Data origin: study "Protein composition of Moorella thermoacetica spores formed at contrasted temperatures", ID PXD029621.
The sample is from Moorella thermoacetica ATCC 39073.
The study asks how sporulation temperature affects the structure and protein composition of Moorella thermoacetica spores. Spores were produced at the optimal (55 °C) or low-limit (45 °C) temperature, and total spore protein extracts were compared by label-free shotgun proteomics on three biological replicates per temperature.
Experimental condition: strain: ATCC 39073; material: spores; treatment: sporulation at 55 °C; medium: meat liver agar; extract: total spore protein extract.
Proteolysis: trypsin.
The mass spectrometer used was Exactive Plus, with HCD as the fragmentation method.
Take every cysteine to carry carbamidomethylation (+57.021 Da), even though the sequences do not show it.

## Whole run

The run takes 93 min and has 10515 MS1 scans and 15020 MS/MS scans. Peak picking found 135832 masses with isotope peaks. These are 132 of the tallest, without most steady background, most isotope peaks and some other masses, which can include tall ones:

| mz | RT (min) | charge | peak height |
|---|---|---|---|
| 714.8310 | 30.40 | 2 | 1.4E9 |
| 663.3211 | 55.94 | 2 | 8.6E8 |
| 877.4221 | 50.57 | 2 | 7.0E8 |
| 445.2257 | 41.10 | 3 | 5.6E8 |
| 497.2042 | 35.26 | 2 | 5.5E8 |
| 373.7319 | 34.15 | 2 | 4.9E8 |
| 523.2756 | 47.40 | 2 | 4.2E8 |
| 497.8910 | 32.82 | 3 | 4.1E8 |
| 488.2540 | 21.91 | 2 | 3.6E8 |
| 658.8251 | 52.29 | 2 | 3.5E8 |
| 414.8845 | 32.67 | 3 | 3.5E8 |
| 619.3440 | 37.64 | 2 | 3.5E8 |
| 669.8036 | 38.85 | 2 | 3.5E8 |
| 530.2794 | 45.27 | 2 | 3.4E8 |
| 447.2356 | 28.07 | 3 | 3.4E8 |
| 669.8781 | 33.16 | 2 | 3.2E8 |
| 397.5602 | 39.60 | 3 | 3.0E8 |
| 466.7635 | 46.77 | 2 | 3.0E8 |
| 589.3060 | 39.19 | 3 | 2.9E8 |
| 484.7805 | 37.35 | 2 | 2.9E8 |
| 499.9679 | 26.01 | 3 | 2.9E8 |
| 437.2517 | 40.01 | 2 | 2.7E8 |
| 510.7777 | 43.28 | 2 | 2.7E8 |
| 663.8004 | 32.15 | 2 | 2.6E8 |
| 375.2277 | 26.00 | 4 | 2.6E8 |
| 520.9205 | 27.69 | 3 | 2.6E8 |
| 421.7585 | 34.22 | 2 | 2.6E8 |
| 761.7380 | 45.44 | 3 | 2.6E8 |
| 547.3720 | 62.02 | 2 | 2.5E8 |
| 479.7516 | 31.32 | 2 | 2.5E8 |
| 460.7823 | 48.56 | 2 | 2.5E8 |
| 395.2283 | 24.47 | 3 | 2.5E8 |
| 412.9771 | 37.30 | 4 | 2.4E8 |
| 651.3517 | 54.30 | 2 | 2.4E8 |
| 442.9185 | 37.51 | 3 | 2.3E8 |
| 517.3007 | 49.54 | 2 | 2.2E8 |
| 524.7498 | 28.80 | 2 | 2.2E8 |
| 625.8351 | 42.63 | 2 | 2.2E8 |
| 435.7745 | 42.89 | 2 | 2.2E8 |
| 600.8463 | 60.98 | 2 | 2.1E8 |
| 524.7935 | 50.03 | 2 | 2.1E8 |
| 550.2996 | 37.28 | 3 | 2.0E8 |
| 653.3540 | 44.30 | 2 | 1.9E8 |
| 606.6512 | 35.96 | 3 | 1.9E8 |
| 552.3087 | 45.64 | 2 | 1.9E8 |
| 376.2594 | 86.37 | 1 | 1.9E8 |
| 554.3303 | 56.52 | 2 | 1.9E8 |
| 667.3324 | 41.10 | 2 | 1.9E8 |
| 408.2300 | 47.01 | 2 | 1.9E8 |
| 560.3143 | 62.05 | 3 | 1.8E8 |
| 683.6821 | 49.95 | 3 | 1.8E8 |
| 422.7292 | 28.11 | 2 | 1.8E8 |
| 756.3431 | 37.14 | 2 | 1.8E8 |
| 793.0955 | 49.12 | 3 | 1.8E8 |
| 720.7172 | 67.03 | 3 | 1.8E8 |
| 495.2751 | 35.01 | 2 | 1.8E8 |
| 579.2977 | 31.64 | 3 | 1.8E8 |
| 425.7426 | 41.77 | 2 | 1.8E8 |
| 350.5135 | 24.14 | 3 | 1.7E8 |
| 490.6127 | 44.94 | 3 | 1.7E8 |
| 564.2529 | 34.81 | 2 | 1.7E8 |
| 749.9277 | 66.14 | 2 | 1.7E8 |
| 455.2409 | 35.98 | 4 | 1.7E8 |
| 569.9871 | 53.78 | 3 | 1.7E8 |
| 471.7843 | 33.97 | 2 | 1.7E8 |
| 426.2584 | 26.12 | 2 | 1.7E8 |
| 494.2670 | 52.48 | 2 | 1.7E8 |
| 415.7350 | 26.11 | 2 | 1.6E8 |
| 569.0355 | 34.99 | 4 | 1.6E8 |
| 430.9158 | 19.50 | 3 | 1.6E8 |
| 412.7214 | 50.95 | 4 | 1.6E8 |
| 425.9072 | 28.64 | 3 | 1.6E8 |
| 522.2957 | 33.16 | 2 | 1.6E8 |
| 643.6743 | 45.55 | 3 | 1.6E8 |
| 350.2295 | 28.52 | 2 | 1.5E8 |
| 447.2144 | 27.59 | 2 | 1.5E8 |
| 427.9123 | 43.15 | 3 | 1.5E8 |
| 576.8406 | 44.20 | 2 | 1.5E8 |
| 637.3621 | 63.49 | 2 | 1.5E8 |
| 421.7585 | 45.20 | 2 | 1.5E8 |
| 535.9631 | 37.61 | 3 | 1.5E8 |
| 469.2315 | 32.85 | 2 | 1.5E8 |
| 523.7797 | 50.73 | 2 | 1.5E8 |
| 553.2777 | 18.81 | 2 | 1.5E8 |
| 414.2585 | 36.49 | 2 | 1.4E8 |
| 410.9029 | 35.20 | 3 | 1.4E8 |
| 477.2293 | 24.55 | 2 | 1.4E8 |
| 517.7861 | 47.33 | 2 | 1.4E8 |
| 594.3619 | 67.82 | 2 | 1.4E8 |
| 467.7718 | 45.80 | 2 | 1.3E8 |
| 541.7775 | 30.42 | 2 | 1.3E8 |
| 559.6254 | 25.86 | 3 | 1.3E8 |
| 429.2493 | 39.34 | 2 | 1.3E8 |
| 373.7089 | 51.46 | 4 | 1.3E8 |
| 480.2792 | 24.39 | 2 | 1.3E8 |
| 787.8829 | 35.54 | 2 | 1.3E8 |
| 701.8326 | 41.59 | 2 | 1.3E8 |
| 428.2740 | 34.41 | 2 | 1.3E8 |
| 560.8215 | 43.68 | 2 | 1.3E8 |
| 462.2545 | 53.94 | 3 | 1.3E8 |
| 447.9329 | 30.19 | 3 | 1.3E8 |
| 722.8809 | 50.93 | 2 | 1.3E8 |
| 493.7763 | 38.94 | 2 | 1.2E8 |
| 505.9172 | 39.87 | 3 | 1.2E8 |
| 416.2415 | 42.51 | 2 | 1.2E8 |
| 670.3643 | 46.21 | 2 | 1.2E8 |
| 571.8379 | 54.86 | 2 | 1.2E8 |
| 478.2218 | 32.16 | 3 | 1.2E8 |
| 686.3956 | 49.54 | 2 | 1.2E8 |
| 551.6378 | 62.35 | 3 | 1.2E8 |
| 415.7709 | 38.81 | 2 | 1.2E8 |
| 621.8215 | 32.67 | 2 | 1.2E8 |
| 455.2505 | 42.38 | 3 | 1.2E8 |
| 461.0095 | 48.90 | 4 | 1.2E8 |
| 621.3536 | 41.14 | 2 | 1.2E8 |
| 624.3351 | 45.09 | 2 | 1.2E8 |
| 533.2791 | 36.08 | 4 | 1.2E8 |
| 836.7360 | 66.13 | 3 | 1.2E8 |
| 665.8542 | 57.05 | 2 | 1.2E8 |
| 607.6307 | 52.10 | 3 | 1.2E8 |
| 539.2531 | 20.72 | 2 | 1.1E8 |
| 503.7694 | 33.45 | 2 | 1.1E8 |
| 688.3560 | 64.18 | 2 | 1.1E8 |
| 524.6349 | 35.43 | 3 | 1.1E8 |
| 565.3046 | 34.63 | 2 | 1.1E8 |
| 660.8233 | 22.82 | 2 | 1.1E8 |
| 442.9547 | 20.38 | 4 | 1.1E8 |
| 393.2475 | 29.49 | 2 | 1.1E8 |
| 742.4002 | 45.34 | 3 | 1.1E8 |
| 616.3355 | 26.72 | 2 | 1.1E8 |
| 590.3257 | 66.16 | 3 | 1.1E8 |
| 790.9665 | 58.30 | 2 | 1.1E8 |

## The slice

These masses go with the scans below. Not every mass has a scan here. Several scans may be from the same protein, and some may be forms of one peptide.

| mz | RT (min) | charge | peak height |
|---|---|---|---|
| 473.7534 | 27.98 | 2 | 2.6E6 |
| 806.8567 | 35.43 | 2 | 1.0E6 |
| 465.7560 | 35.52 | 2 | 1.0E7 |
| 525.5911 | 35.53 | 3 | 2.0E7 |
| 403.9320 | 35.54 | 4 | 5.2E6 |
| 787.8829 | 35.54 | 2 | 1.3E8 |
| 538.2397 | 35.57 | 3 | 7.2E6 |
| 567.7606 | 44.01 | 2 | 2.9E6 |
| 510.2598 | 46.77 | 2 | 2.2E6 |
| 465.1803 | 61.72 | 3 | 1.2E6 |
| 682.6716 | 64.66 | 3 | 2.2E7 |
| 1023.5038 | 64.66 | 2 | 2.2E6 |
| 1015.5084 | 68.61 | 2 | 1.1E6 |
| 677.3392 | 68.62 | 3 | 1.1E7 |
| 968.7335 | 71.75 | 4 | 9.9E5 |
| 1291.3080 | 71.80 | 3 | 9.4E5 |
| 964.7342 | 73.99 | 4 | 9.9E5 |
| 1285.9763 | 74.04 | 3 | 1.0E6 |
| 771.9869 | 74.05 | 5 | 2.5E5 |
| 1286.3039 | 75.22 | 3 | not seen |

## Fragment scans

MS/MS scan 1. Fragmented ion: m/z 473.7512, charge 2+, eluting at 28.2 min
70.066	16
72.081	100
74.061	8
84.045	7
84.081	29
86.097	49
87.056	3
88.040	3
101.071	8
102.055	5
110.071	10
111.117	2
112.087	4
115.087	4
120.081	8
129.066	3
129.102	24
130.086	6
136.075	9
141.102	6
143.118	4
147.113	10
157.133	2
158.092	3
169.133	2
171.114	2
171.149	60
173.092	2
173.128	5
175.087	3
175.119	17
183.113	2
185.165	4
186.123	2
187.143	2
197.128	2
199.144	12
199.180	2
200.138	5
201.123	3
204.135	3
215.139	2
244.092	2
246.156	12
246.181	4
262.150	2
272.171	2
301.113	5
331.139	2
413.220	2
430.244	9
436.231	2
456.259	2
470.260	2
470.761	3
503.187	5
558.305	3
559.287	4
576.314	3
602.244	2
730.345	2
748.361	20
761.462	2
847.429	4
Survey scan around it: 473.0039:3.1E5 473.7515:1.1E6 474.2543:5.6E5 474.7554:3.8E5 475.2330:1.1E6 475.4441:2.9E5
Candidate sequences: {"VVGDQW(ox)VK": "moderate, 75%", "other": "very low, 25%"}
Protein: D-xylose-binding periplasmic protein (Moth_2022, Q2RGX1), if the peptide is right
Ions assigned: y_1 at 147.113 | y_2 at 246.181 | y_4 at 576.314 | y_6 at 748.361 | y_7 at 847.429 | b_2 at 199.144 | y_1-H2O at 129.102 | y_1-NH3 at 130.086 | y_3-H2O at 430.244 | y_4-H2O at 558.305 | y_4-NH3 at 559.287 | y_6-H2O at 730.345 | a_2 at 171.149 | int DQ at 244.092 | int GDQ at 301.113 | int QW(ox) at 331.139 | int GDQW(ox) at 503.187 | imm. V at 72.081 | imm. Q-NH3 at 84.045 | imm. K-NH3 at 84.081 | imm. D at 88.040 | imm. Q at 101.071

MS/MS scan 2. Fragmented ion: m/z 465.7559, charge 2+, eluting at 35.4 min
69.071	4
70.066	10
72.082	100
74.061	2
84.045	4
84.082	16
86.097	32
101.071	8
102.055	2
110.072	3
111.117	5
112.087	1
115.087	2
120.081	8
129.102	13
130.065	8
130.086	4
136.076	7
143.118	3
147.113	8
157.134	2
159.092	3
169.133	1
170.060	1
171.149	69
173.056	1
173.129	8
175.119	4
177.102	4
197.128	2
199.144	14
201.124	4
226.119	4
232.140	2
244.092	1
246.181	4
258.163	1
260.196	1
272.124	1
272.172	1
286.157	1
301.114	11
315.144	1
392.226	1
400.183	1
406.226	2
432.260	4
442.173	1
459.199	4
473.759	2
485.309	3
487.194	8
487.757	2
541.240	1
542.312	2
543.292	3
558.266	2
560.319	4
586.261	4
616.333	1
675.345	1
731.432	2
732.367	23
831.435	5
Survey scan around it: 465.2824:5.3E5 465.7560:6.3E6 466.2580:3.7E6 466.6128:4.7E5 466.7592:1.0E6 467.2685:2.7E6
Candidate sequences: {"VVGDQWVK": "very high, 99%"}
Protein: D-xylose-binding periplasmic protein (Moth_2022, Q2RGX1)
Ions assigned: y_1 at 147.113 | y_2 at 246.181 | y_3 at 432.260 | y_4 at 560.319 | y_5 at 675.345 | y_6 at 732.367 | y_7 at 831.435 | b_2 at 199.144 | y_1-H2O at 129.102 | y_1-NH3 at 130.086 | y_4-H2O at 542.312 | y_4-NH3 at 543.292 | a_2 at 171.149 | int GD at 173.056 | int DQ at 244.092 | int VGD at 272.124 | int WV at 286.157 | int GDQ at 301.114 | int QW at 315.144 | int VGDQ at 400.183 | int GDQW at 487.194 | imm. V at 72.082 | imm. Q-NH3 at 84.045 | imm. K-NH3 at 84.082 | imm. Q at 101.071 | imm. W at 159.092

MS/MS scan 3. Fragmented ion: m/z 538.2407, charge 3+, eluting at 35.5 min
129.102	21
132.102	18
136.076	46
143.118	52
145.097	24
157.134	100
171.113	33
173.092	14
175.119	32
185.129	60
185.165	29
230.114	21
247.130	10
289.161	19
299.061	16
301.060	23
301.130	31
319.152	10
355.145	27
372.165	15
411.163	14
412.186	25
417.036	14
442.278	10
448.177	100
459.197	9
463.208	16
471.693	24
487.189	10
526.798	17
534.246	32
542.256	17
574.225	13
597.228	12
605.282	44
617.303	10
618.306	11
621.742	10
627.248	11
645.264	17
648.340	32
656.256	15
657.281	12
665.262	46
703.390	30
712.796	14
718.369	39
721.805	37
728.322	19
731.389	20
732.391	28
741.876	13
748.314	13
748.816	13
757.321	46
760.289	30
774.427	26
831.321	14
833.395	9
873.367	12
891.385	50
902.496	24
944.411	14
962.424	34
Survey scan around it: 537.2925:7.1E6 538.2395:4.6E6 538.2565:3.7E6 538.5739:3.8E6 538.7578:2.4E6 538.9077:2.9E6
Candidate sequences: {"VAISGQDADLAACQR, carrying a calcium ion in place of two protons (+37.947 Da) at an undetermined site": "high, 90%"}
Protein: D-xylose-binding periplasmic protein (Moth_2022, Q2RGX1)
Ions assigned: y_1 at 175.119 | y_3 at 463.208 | y_4 at 534.246 | y_5 at 605.282 | y_6 at 718.369 | y_7 at 833.395 | y_11 2+ at 621.742 | y_12 2+ at 665.262 | y_13 2+ at 721.805 | y_14 2+ at 757.321 | b_2 at 171.113 | y_12-H2O 2+ at 656.256 | y_13-H2O 2+ at 712.796 | y_14-H2O 2+ at 748.314 | y_14-NH3 2+ at 748.816 | a_2 at 143.118

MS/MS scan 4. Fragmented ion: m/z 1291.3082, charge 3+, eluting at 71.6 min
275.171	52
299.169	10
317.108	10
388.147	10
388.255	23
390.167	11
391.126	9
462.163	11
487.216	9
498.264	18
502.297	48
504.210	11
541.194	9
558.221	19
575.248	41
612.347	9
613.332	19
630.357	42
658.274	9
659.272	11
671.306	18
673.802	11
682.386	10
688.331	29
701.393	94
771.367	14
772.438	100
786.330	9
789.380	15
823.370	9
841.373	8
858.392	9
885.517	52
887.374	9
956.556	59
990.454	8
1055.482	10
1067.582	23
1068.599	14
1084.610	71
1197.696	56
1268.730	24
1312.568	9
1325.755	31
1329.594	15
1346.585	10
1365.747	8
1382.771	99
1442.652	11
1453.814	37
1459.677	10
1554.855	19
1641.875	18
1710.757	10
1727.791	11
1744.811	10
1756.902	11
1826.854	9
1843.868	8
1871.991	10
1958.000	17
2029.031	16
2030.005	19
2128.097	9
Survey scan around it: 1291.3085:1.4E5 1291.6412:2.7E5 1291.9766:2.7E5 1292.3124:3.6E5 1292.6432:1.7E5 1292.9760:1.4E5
Candidate sequences: {"IM(ox)ENALTSNNNQIDAVVASNDSTAGGAIQALAAQNLAGK": "very high, 99%"}
Protein: D-xylose-binding periplasmic protein (Moth_2022, Q2RGX1)
Ions assigned: y_3 at 275.171 | y_4 at 388.255 | y_5 at 502.297 | y_6 at 630.357 | y_7 at 701.393 | y_8 at 772.438 | y_9 at 885.517 | y_10 at 956.556 | y_11 at 1084.610 | y_12 at 1197.696 | y_13 at 1268.730 | y_14 at 1325.755 | y_15 at 1382.771 | y_16 at 1453.814 | y_17 at 1554.855 | y_18 at 1641.875 | y_19 at 1756.902 | y_21 at 1958.000 | y_22 at 2029.031 | y_23 at 2128.097 | b_3 at 390.167 | b_4 at 504.210 | b_5 at 575.248 | b_6 at 688.331 | b_7 at 789.380 | b_9 at 990.454 | b_12 at 1346.585 | b_13 at 1459.677 | b_16 at 1744.811 | b_17 at 1843.868 | y_6-NH3 at 613.332 | y_11-NH3 at 1067.582 | y_15-NH3 at 1365.747 | b_5-NH3 at 558.221 | b_6-NH3 at 671.306 | b_7-H2O at 771.367 | b_8-H2O at 858.392 | b_13-NH3 at 1442.652 | b_16-NH3 at 1727.791 | b_17-NH3 at 1826.854 | int NAL at 299.169 | int SND at 317.108 | int ASND at 388.147 | int M(ox)EN at 391.126 | int M(ox)ENA at 462.163

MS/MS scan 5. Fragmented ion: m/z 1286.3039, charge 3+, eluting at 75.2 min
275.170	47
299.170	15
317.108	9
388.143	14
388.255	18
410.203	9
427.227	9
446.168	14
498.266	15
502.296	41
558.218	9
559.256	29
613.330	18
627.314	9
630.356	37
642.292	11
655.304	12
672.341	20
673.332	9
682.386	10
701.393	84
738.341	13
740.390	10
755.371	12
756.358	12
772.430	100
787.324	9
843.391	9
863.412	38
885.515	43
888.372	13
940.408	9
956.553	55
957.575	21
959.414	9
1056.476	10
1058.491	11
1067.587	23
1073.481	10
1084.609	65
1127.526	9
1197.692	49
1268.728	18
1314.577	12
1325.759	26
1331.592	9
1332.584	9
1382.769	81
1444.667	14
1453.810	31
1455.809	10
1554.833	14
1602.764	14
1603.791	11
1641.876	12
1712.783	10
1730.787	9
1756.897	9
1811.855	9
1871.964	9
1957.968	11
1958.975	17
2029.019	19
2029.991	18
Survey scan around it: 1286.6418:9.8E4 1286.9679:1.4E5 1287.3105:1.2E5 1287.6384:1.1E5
Candidate sequences: {"IMENALTSNN(deam)NQIDAVVASNDSTAGGAIQALAAQNLAGK": "very low, 30%", "IMENALTSN(deam)NNQIDAVVASNDSTAGGAIQALAAQNLAGK": "very low, 30%", "IMENALTSNNN(deam)QIDAVVASNDSTAGGAIQALAAQNLAGK": "very low, 30%"}
The fragments leave the site open.
Protein: D-xylose-binding periplasmic protein (Moth_2022, Q2RGX1)
Ions assigned (top candidate): y_3 at 275.170 | y_4 at 388.255 | y_5 at 502.296 | y_6 at 630.356 | y_7 at 701.393 | y_8 at 772.430 | y_9 at 885.515 | y_10 at 956.553 | y_11 at 1084.609 | y_12 at 1197.692 | y_13 at 1268.728 | y_14 at 1325.759 | y_15 at 1382.769 | y_16 at 1453.810 | y_18 at 1641.876 | y_19 at 1756.897 | y_21 at 1957.968 | y_22 at 2029.019 | b_5 at 559.256 | b_6 at 672.341 | b_12 at 1331.592 | b_13 at 1444.667 | y_6-NH3 at 613.330 | y_11-NH3 at 1067.587 | b_6-NH3 at 655.304 | b_7-H2O at 755.371 | b_7-NH3 at 756.358 | b_8-NH3 at 843.391 | b_12-NH3 at 1314.577 | b_16-NH3 at 1712.783 | b_17-NH3 at 1811.855 | int NAL at 299.170 | int SNN(deam) at 317.108 | int ASND at 388.143 | int AQNL at 427.227 | int MENA at 446.168 | y_21 iso1 at 1958.975

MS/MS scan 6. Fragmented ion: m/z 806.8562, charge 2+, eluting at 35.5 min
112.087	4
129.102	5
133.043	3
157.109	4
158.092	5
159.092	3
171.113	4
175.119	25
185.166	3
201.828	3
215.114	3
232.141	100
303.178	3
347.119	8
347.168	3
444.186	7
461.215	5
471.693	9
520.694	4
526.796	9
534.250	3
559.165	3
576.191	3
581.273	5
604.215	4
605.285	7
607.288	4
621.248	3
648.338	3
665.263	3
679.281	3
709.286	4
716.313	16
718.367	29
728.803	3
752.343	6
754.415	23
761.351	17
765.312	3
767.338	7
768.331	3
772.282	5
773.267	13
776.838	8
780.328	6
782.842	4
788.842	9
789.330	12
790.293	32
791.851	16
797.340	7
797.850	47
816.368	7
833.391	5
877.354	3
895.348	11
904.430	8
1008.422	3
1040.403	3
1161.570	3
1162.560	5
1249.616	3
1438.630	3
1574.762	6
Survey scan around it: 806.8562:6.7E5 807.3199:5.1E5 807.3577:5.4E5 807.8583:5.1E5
Same neutral mass as scan 3, in a different charge state and at about the same time. The peaks in common include that scan's b_2, y_1, y_4, y_5, y_6, y_7 and y_12 2+.
Candidate sequences: {"VAISGQDADLAACQR + a calcium ion in place of two protons (+37.947 Da) (site open)": "high, 90%"}
Protein: D-xylose-binding periplasmic protein (Moth_2022, Q2RGX1)
Ions assigned: y_1 at 175.119 | y_2 at 303.178 | y_4 at 534.250 | y_5 at 605.285 | y_6 at 718.367 | y_7 at 833.391 | y_8 at 904.430 | y_12 2+ at 665.263 | b_2 at 171.113 | b_7 at 709.286 | b_8 at 780.328 | b_9 at 895.348 | b_10 at 1008.422 | y_1-H2O at 157.109 | y_1-NH3 at 158.092 | y_7-NH3 at 816.368 | y_9-NH3 2+ at 520.694 | precursor-H2O 2+ at 797.850 | imm. R-NH3 at 112.087 | imm. C(cam) at 133.043

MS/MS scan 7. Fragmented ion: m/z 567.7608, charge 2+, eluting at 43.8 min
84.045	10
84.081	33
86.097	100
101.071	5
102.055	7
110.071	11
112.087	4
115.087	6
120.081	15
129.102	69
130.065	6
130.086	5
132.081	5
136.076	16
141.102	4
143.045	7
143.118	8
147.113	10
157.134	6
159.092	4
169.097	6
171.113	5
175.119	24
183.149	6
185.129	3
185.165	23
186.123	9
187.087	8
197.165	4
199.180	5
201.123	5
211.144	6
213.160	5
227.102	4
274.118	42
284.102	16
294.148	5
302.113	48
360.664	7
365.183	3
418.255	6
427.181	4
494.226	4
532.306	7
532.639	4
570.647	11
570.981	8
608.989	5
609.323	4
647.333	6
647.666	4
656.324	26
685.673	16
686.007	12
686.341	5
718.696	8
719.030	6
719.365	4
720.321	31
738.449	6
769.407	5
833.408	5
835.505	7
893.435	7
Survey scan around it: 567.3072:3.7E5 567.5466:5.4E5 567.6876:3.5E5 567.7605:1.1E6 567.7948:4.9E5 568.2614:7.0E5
Candidate sequences: {"DWLPEEAM(ox)K": "very high, 99%"}
Protein: D-xylose-binding periplasmic protein (Moth_2022, Q2RGX1)
Ions assigned: y_1 at 147.113 | y_2 at 294.148 | y_3 at 365.183 | y_4 at 494.226 | y_6 at 720.321 | y_6 2+ at 360.664 | y_7 at 833.408 | b_2 at 302.113 | y_1-H2O at 129.102 | y_1-NH3 at 130.086 | y_6-CH4SO at 656.324 | y_7-CH4SO at 769.407 | b_2-H2O at 284.102 | a_2 at 274.118 | int PEEA at 427.181 | imm. E-H2O at 84.045 | imm. K-NH3 at 84.081 | imm. L/I at 86.097 | imm. E at 102.055 | imm. W at 159.092

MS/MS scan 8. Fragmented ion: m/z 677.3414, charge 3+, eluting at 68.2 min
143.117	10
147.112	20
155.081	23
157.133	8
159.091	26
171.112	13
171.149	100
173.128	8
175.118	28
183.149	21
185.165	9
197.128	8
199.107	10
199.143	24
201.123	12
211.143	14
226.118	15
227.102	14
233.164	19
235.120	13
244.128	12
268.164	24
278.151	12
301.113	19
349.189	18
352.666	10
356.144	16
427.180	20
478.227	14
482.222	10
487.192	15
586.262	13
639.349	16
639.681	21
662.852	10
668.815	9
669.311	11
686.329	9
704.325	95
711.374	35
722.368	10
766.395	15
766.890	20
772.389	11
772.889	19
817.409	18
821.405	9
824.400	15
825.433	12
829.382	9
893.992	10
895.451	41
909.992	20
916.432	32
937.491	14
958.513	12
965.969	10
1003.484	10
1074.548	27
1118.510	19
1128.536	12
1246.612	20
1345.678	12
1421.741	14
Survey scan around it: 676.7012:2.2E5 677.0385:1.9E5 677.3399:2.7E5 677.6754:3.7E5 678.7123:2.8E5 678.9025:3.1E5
Relative to scan 2, this peptide measures about 1099.51 Da heavier. The peaks in common include scan 2's b_2 and y_1. Moved by the same mass: scan 2's y_2 to 1345.678 (y_11 here).
Candidate sequences: {"VVGDQWVKDWLPEEAMK": "very high, 99%"}
Protein: D-xylose-binding periplasmic protein (Moth_2022, Q2RGX1)
Ions assigned: y_1 at 147.112 | y_2 at 278.151 | y_3 at 349.189 | y_4 at 478.227 | y_6 at 704.325 | y_6 2+ at 352.666 | y_7 at 817.409 | y_8 at 1003.484 | y_9 at 1118.510 | y_10 at 1246.612 | y_11 at 1345.678 | y_15 2+ at 916.432 | y_16 2+ at 965.969 | b_2 at 199.143 | y_13-H2O 2+ at 821.405 | b_5-NH3 at 482.222 | a_2 at 171.149 | int LP-CO at 183.149 | int PE-CO at 199.107 | int LP at 211.143 | int PE at 227.102 | int KD at 244.128 | int GDQ at 301.113 | int PEE at 356.144 | int PEEA at 427.180 | int GDQW at 487.192 | imm. W at 159.091

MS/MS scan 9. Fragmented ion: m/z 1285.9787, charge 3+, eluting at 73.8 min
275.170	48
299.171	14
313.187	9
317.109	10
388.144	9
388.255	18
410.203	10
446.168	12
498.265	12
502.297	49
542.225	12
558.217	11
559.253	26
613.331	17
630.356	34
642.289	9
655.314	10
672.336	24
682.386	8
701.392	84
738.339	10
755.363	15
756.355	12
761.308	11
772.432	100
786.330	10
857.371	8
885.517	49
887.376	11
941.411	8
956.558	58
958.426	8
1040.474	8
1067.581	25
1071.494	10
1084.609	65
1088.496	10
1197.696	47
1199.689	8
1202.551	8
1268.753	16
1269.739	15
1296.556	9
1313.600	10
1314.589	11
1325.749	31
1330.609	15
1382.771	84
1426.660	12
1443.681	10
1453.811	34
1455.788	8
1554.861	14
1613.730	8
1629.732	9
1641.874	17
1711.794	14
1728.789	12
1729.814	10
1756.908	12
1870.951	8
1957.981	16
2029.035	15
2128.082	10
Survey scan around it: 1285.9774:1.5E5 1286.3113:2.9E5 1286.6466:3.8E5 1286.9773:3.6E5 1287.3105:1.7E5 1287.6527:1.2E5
Against scan 4, the neutral mass is about 15.99 Da lighter. Recurring here: scan 4's y_15, y_16, y_17, y_18, y_19, y_21, y_22 and y_23. Moved by the same mass: that scan's b_5 to 559.253, b_6 to 672.336, b_12 to 1330.609, b_13 to 1443.681, b_16 to 1728.789.
Candidate sequences: {"IMENALTSNNNQIDAVVASNDSTAGGAIQALAAQNLAGK": "very high, 99%"}
Protein: D-xylose-binding periplasmic protein (Moth_2022, Q2RGX1)
Ions assigned: y_3 at 275.170 | y_4 at 388.255 | y_5 at 502.297 | y_6 at 630.356 | y_7 at 701.392 | y_8 at 772.432 | y_9 at 885.517 | y_10 at 956.558 | y_11 at 1084.609 | y_12 at 1197.696 | y_13 at 1268.753 | y_14 at 1325.749 | y_15 at 1382.771 | y_16 at 1453.811 | y_17 at 1554.861 | y_18 at 1641.874 | y_19 at 1756.908 | y_20 at 1870.951 | y_21 at 1957.981 | y_22 at 2029.035 | y_23 at 2128.082 | b_5 at 559.253 | b_6 at 672.336 | b_10 at 1088.496 | b_11 at 1202.551 | b_12 at 1330.609 | b_13 at 1443.681 | b_15 at 1629.732 | b_16 at 1728.789 | y_6-NH3 at 613.331 | y_11-NH3 at 1067.581 | b_5-NH3 at 542.225 | b_6-NH3 at 655.314 | b_7-H2O at 755.363 | b_7-NH3 at 756.355 | b_10-NH3 at 1071.494 | b_12-NH3 at 1313.600 | b_13-NH3 at 1426.660 | b_16-NH3 at 1711.794 | int NAL at 299.171 | int AIQ at 313.187 | int SND at 317.109 | int ASND at 388.144 | int MENA at 446.168

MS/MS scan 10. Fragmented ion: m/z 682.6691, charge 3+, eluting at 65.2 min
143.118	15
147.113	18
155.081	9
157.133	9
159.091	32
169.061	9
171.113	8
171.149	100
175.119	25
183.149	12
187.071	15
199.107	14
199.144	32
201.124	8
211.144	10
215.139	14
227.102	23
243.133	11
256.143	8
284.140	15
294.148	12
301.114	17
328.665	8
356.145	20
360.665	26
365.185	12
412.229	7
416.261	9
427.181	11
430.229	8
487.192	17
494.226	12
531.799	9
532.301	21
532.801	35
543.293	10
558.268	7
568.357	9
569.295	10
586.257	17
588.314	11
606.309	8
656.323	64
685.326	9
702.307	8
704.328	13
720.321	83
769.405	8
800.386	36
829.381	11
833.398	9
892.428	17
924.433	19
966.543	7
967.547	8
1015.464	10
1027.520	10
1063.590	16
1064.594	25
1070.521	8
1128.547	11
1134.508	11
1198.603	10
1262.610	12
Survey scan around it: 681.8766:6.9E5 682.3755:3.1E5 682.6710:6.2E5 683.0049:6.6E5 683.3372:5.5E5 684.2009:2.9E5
Against scan 8, the neutral mass is about 15.98 Da heavier. The peaks in common include that scan's b_2 and y_1. Moved by the same mass, divided by the ion's charge: scan 8's y_6 to 720.321, y_6 2+ to 360.665, y_7 to 833.398, y_9 to 1134.508, y_10 to 1262.610.
Candidate sequences: {"VVGDQWVKDWLPEEAM(ox)K": "very high, 99%"}
Protein: D-xylose-binding periplasmic protein (Moth_2022, Q2RGX1)
Ions assigned: y_1 at 147.113 | y_2 at 294.148 | y_3 at 365.185 | y_4 at 494.226 | y_6 at 720.321 | y_6 2+ at 360.665 | y_7 at 833.398 | y_9 at 1134.508 | y_10 at 1262.610 | y_15 2+ at 924.433 | b_2 at 199.144 | b_6 at 685.326 | b_9 at 1027.520 | y_4-CH4SO at 430.229 | y_6-CH4SO at 656.323 | y_6-H2O at 702.307 | y_6-CH4SO 2+ at 328.665 | y_7-CH4SO at 769.405 | y_10-CH4SO at 1198.603 | y_15-CH4SO 2+ at 892.428 | a_2 at 171.149 | int GDQ at 301.114 | int PEE at 356.145 | int PEEA at 427.181 | int GDQW at 487.192 | int KDWL at 543.293 | imm. W at 159.091

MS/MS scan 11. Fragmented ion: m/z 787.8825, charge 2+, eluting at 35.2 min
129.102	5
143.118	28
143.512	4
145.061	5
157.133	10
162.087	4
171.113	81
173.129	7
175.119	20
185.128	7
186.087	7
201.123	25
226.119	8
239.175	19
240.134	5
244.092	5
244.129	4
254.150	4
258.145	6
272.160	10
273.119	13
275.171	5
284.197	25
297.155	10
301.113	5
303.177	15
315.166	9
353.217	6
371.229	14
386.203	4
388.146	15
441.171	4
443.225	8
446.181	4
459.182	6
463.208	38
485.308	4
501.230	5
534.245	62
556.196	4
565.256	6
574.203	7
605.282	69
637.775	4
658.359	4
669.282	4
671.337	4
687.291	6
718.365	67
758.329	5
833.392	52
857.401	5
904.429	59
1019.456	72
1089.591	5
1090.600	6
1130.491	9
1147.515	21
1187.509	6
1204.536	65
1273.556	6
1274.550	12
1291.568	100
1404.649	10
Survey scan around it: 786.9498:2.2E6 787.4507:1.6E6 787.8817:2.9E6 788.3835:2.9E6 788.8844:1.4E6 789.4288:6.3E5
Relative to scan 6, the neutral mass is about 37.95 Da lighter. Recurring here: that scan's b_2, y_1, y_2, y_4, y_5, y_6, y_7 and y_8. Moved by the same mass: scan 6's b_7 to 671.337, b_9 to 857.401.
Candidate sequences: {"VAISGQDADLAACQR": "very high, 99%"}
Protein: D-xylose-binding periplasmic protein (Moth_2022, Q2RGX1)
Ions assigned: y_1 at 175.119 | y_2 at 303.177 | y_3 at 463.208 | y_4 at 534.245 | y_5 at 605.282 | y_6 at 718.365 | y_7 at 833.392 | y_8 at 904.429 | y_9 at 1019.456 | y_10 at 1147.515 | y_11 at 1204.536 | y_12 at 1291.568 | y_13 at 1404.649 | b_2 at 171.113 | b_3 at 284.197 | b_4 at 371.229 | b_7 at 671.337 | b_9 at 857.401 | y_3-NH3 at 446.181 | y_9-H2O 2+ at 501.230 | y_10-NH3 at 1130.491 | y_10-H2O 2+ at 565.256 | y_11-NH3 at 1187.509 | y_12-H2O at 1273.556 | y_12-NH3 at 1274.550 | y_12-NH3 2+ at 637.775 | b_4-H2O at 353.217 | a_2 at 143.118 | int SG at 145.061 | int AI-CO at 157.133 | int IS-CO at 173.129 | int AI at 185.128 | int GQ at 186.087 | int IS at 201.123 | int ISG-H2O at 240.134 | int QD at 244.092 | int AIS-H2O at 254.150 | int ISG at 258.145 | int AIS at 272.160 | int SGQ at 273.119 | int GQD at 301.113 | int ISGQ at 386.203 | int SGQD at 388.146

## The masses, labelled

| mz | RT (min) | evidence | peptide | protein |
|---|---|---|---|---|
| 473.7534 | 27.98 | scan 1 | VVGDQW(ox)VK (uncertain) | D-xylose-binding periplasmic protein (Q2RGX1), if the peptide is right |
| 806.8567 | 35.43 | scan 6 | VAISGQDADLAACQR with a calcium ion in place of two protons (+37.947 Da) (unlocalised) | D-xylose-binding periplasmic protein (Q2RGX1) |
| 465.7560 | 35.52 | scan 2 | VVGDQWVK | D-xylose-binding periplasmic protein (Q2RGX1) |
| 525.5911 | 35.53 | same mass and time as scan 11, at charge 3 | VAISGQDADLAACQR | D-xylose-binding periplasmic protein (Q2RGX1) |
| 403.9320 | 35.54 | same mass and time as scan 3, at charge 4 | VAISGQDADLAACQR and a calcium ion in place of two protons (+37.947 Da), position not fixed by the fragments | D-xylose-binding periplasmic protein (Q2RGX1) |
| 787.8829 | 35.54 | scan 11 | VAISGQDADLAACQR | D-xylose-binding periplasmic protein (Q2RGX1) |
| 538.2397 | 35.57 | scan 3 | VAISGQDADLAACQR, carrying a calcium ion in place of two protons (+37.947 Da) at an undetermined site | D-xylose-binding periplasmic protein (Q2RGX1) |
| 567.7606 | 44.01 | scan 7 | DWLPEEAM(ox)K | D-xylose-binding periplasmic protein (Q2RGX1) |
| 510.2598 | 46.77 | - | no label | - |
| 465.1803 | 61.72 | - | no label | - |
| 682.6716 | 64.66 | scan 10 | VVGDQWVKDWLPEEAM(ox)K | D-xylose-binding periplasmic protein (Q2RGX1) |
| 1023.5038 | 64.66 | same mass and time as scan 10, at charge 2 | VVGDQWVKDWLPEEAM(ox)K | D-xylose-binding periplasmic protein (Q2RGX1) |
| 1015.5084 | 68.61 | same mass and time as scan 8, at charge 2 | VVGDQWVKDWLPEEAMK | D-xylose-binding periplasmic protein (Q2RGX1) |
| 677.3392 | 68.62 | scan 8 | VVGDQWVKDWLPEEAMK | D-xylose-binding periplasmic protein (Q2RGX1) |
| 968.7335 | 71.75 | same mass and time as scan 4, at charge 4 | IM(ox)ENALTSNNNQIDAVVASNDSTAGGAIQALAAQNLAGK | D-xylose-binding periplasmic protein (Q2RGX1) |
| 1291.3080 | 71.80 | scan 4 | IM(ox)ENALTSNNNQIDAVVASNDSTAGGAIQALAAQNLAGK | D-xylose-binding periplasmic protein (Q2RGX1) |
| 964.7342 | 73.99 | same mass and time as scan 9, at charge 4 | IMENALTSNNNQIDAVVASNDSTAGGAIQALAAQNLAGK | D-xylose-binding periplasmic protein (Q2RGX1) |
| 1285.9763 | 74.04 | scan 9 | IMENALTSNNNQIDAVVASNDSTAGGAIQALAAQNLAGK | D-xylose-binding periplasmic protein (Q2RGX1) |
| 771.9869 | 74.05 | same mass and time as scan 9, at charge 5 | IMENALTSNNNQIDAVVASNDSTAGGAIQALAAQNLAGK | D-xylose-binding periplasmic protein (Q2RGX1) |
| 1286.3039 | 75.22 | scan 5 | IMENALTSNN(deam)NQIDAVVASNDSTAGGAIQALAAQNLAGK (site uncertain) | D-xylose-binding periplasmic protein (Q2RGX1) |

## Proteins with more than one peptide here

- Scans 2, 3, 4, 5, 6, 7, 8, 9, 10 and 11: 5 peptides of D-xylose-binding periplasmic protein (Moth_2022, Q2RGX1). These scans cover residues 206-276 of its 381 residues. Scan 1 may belong here too.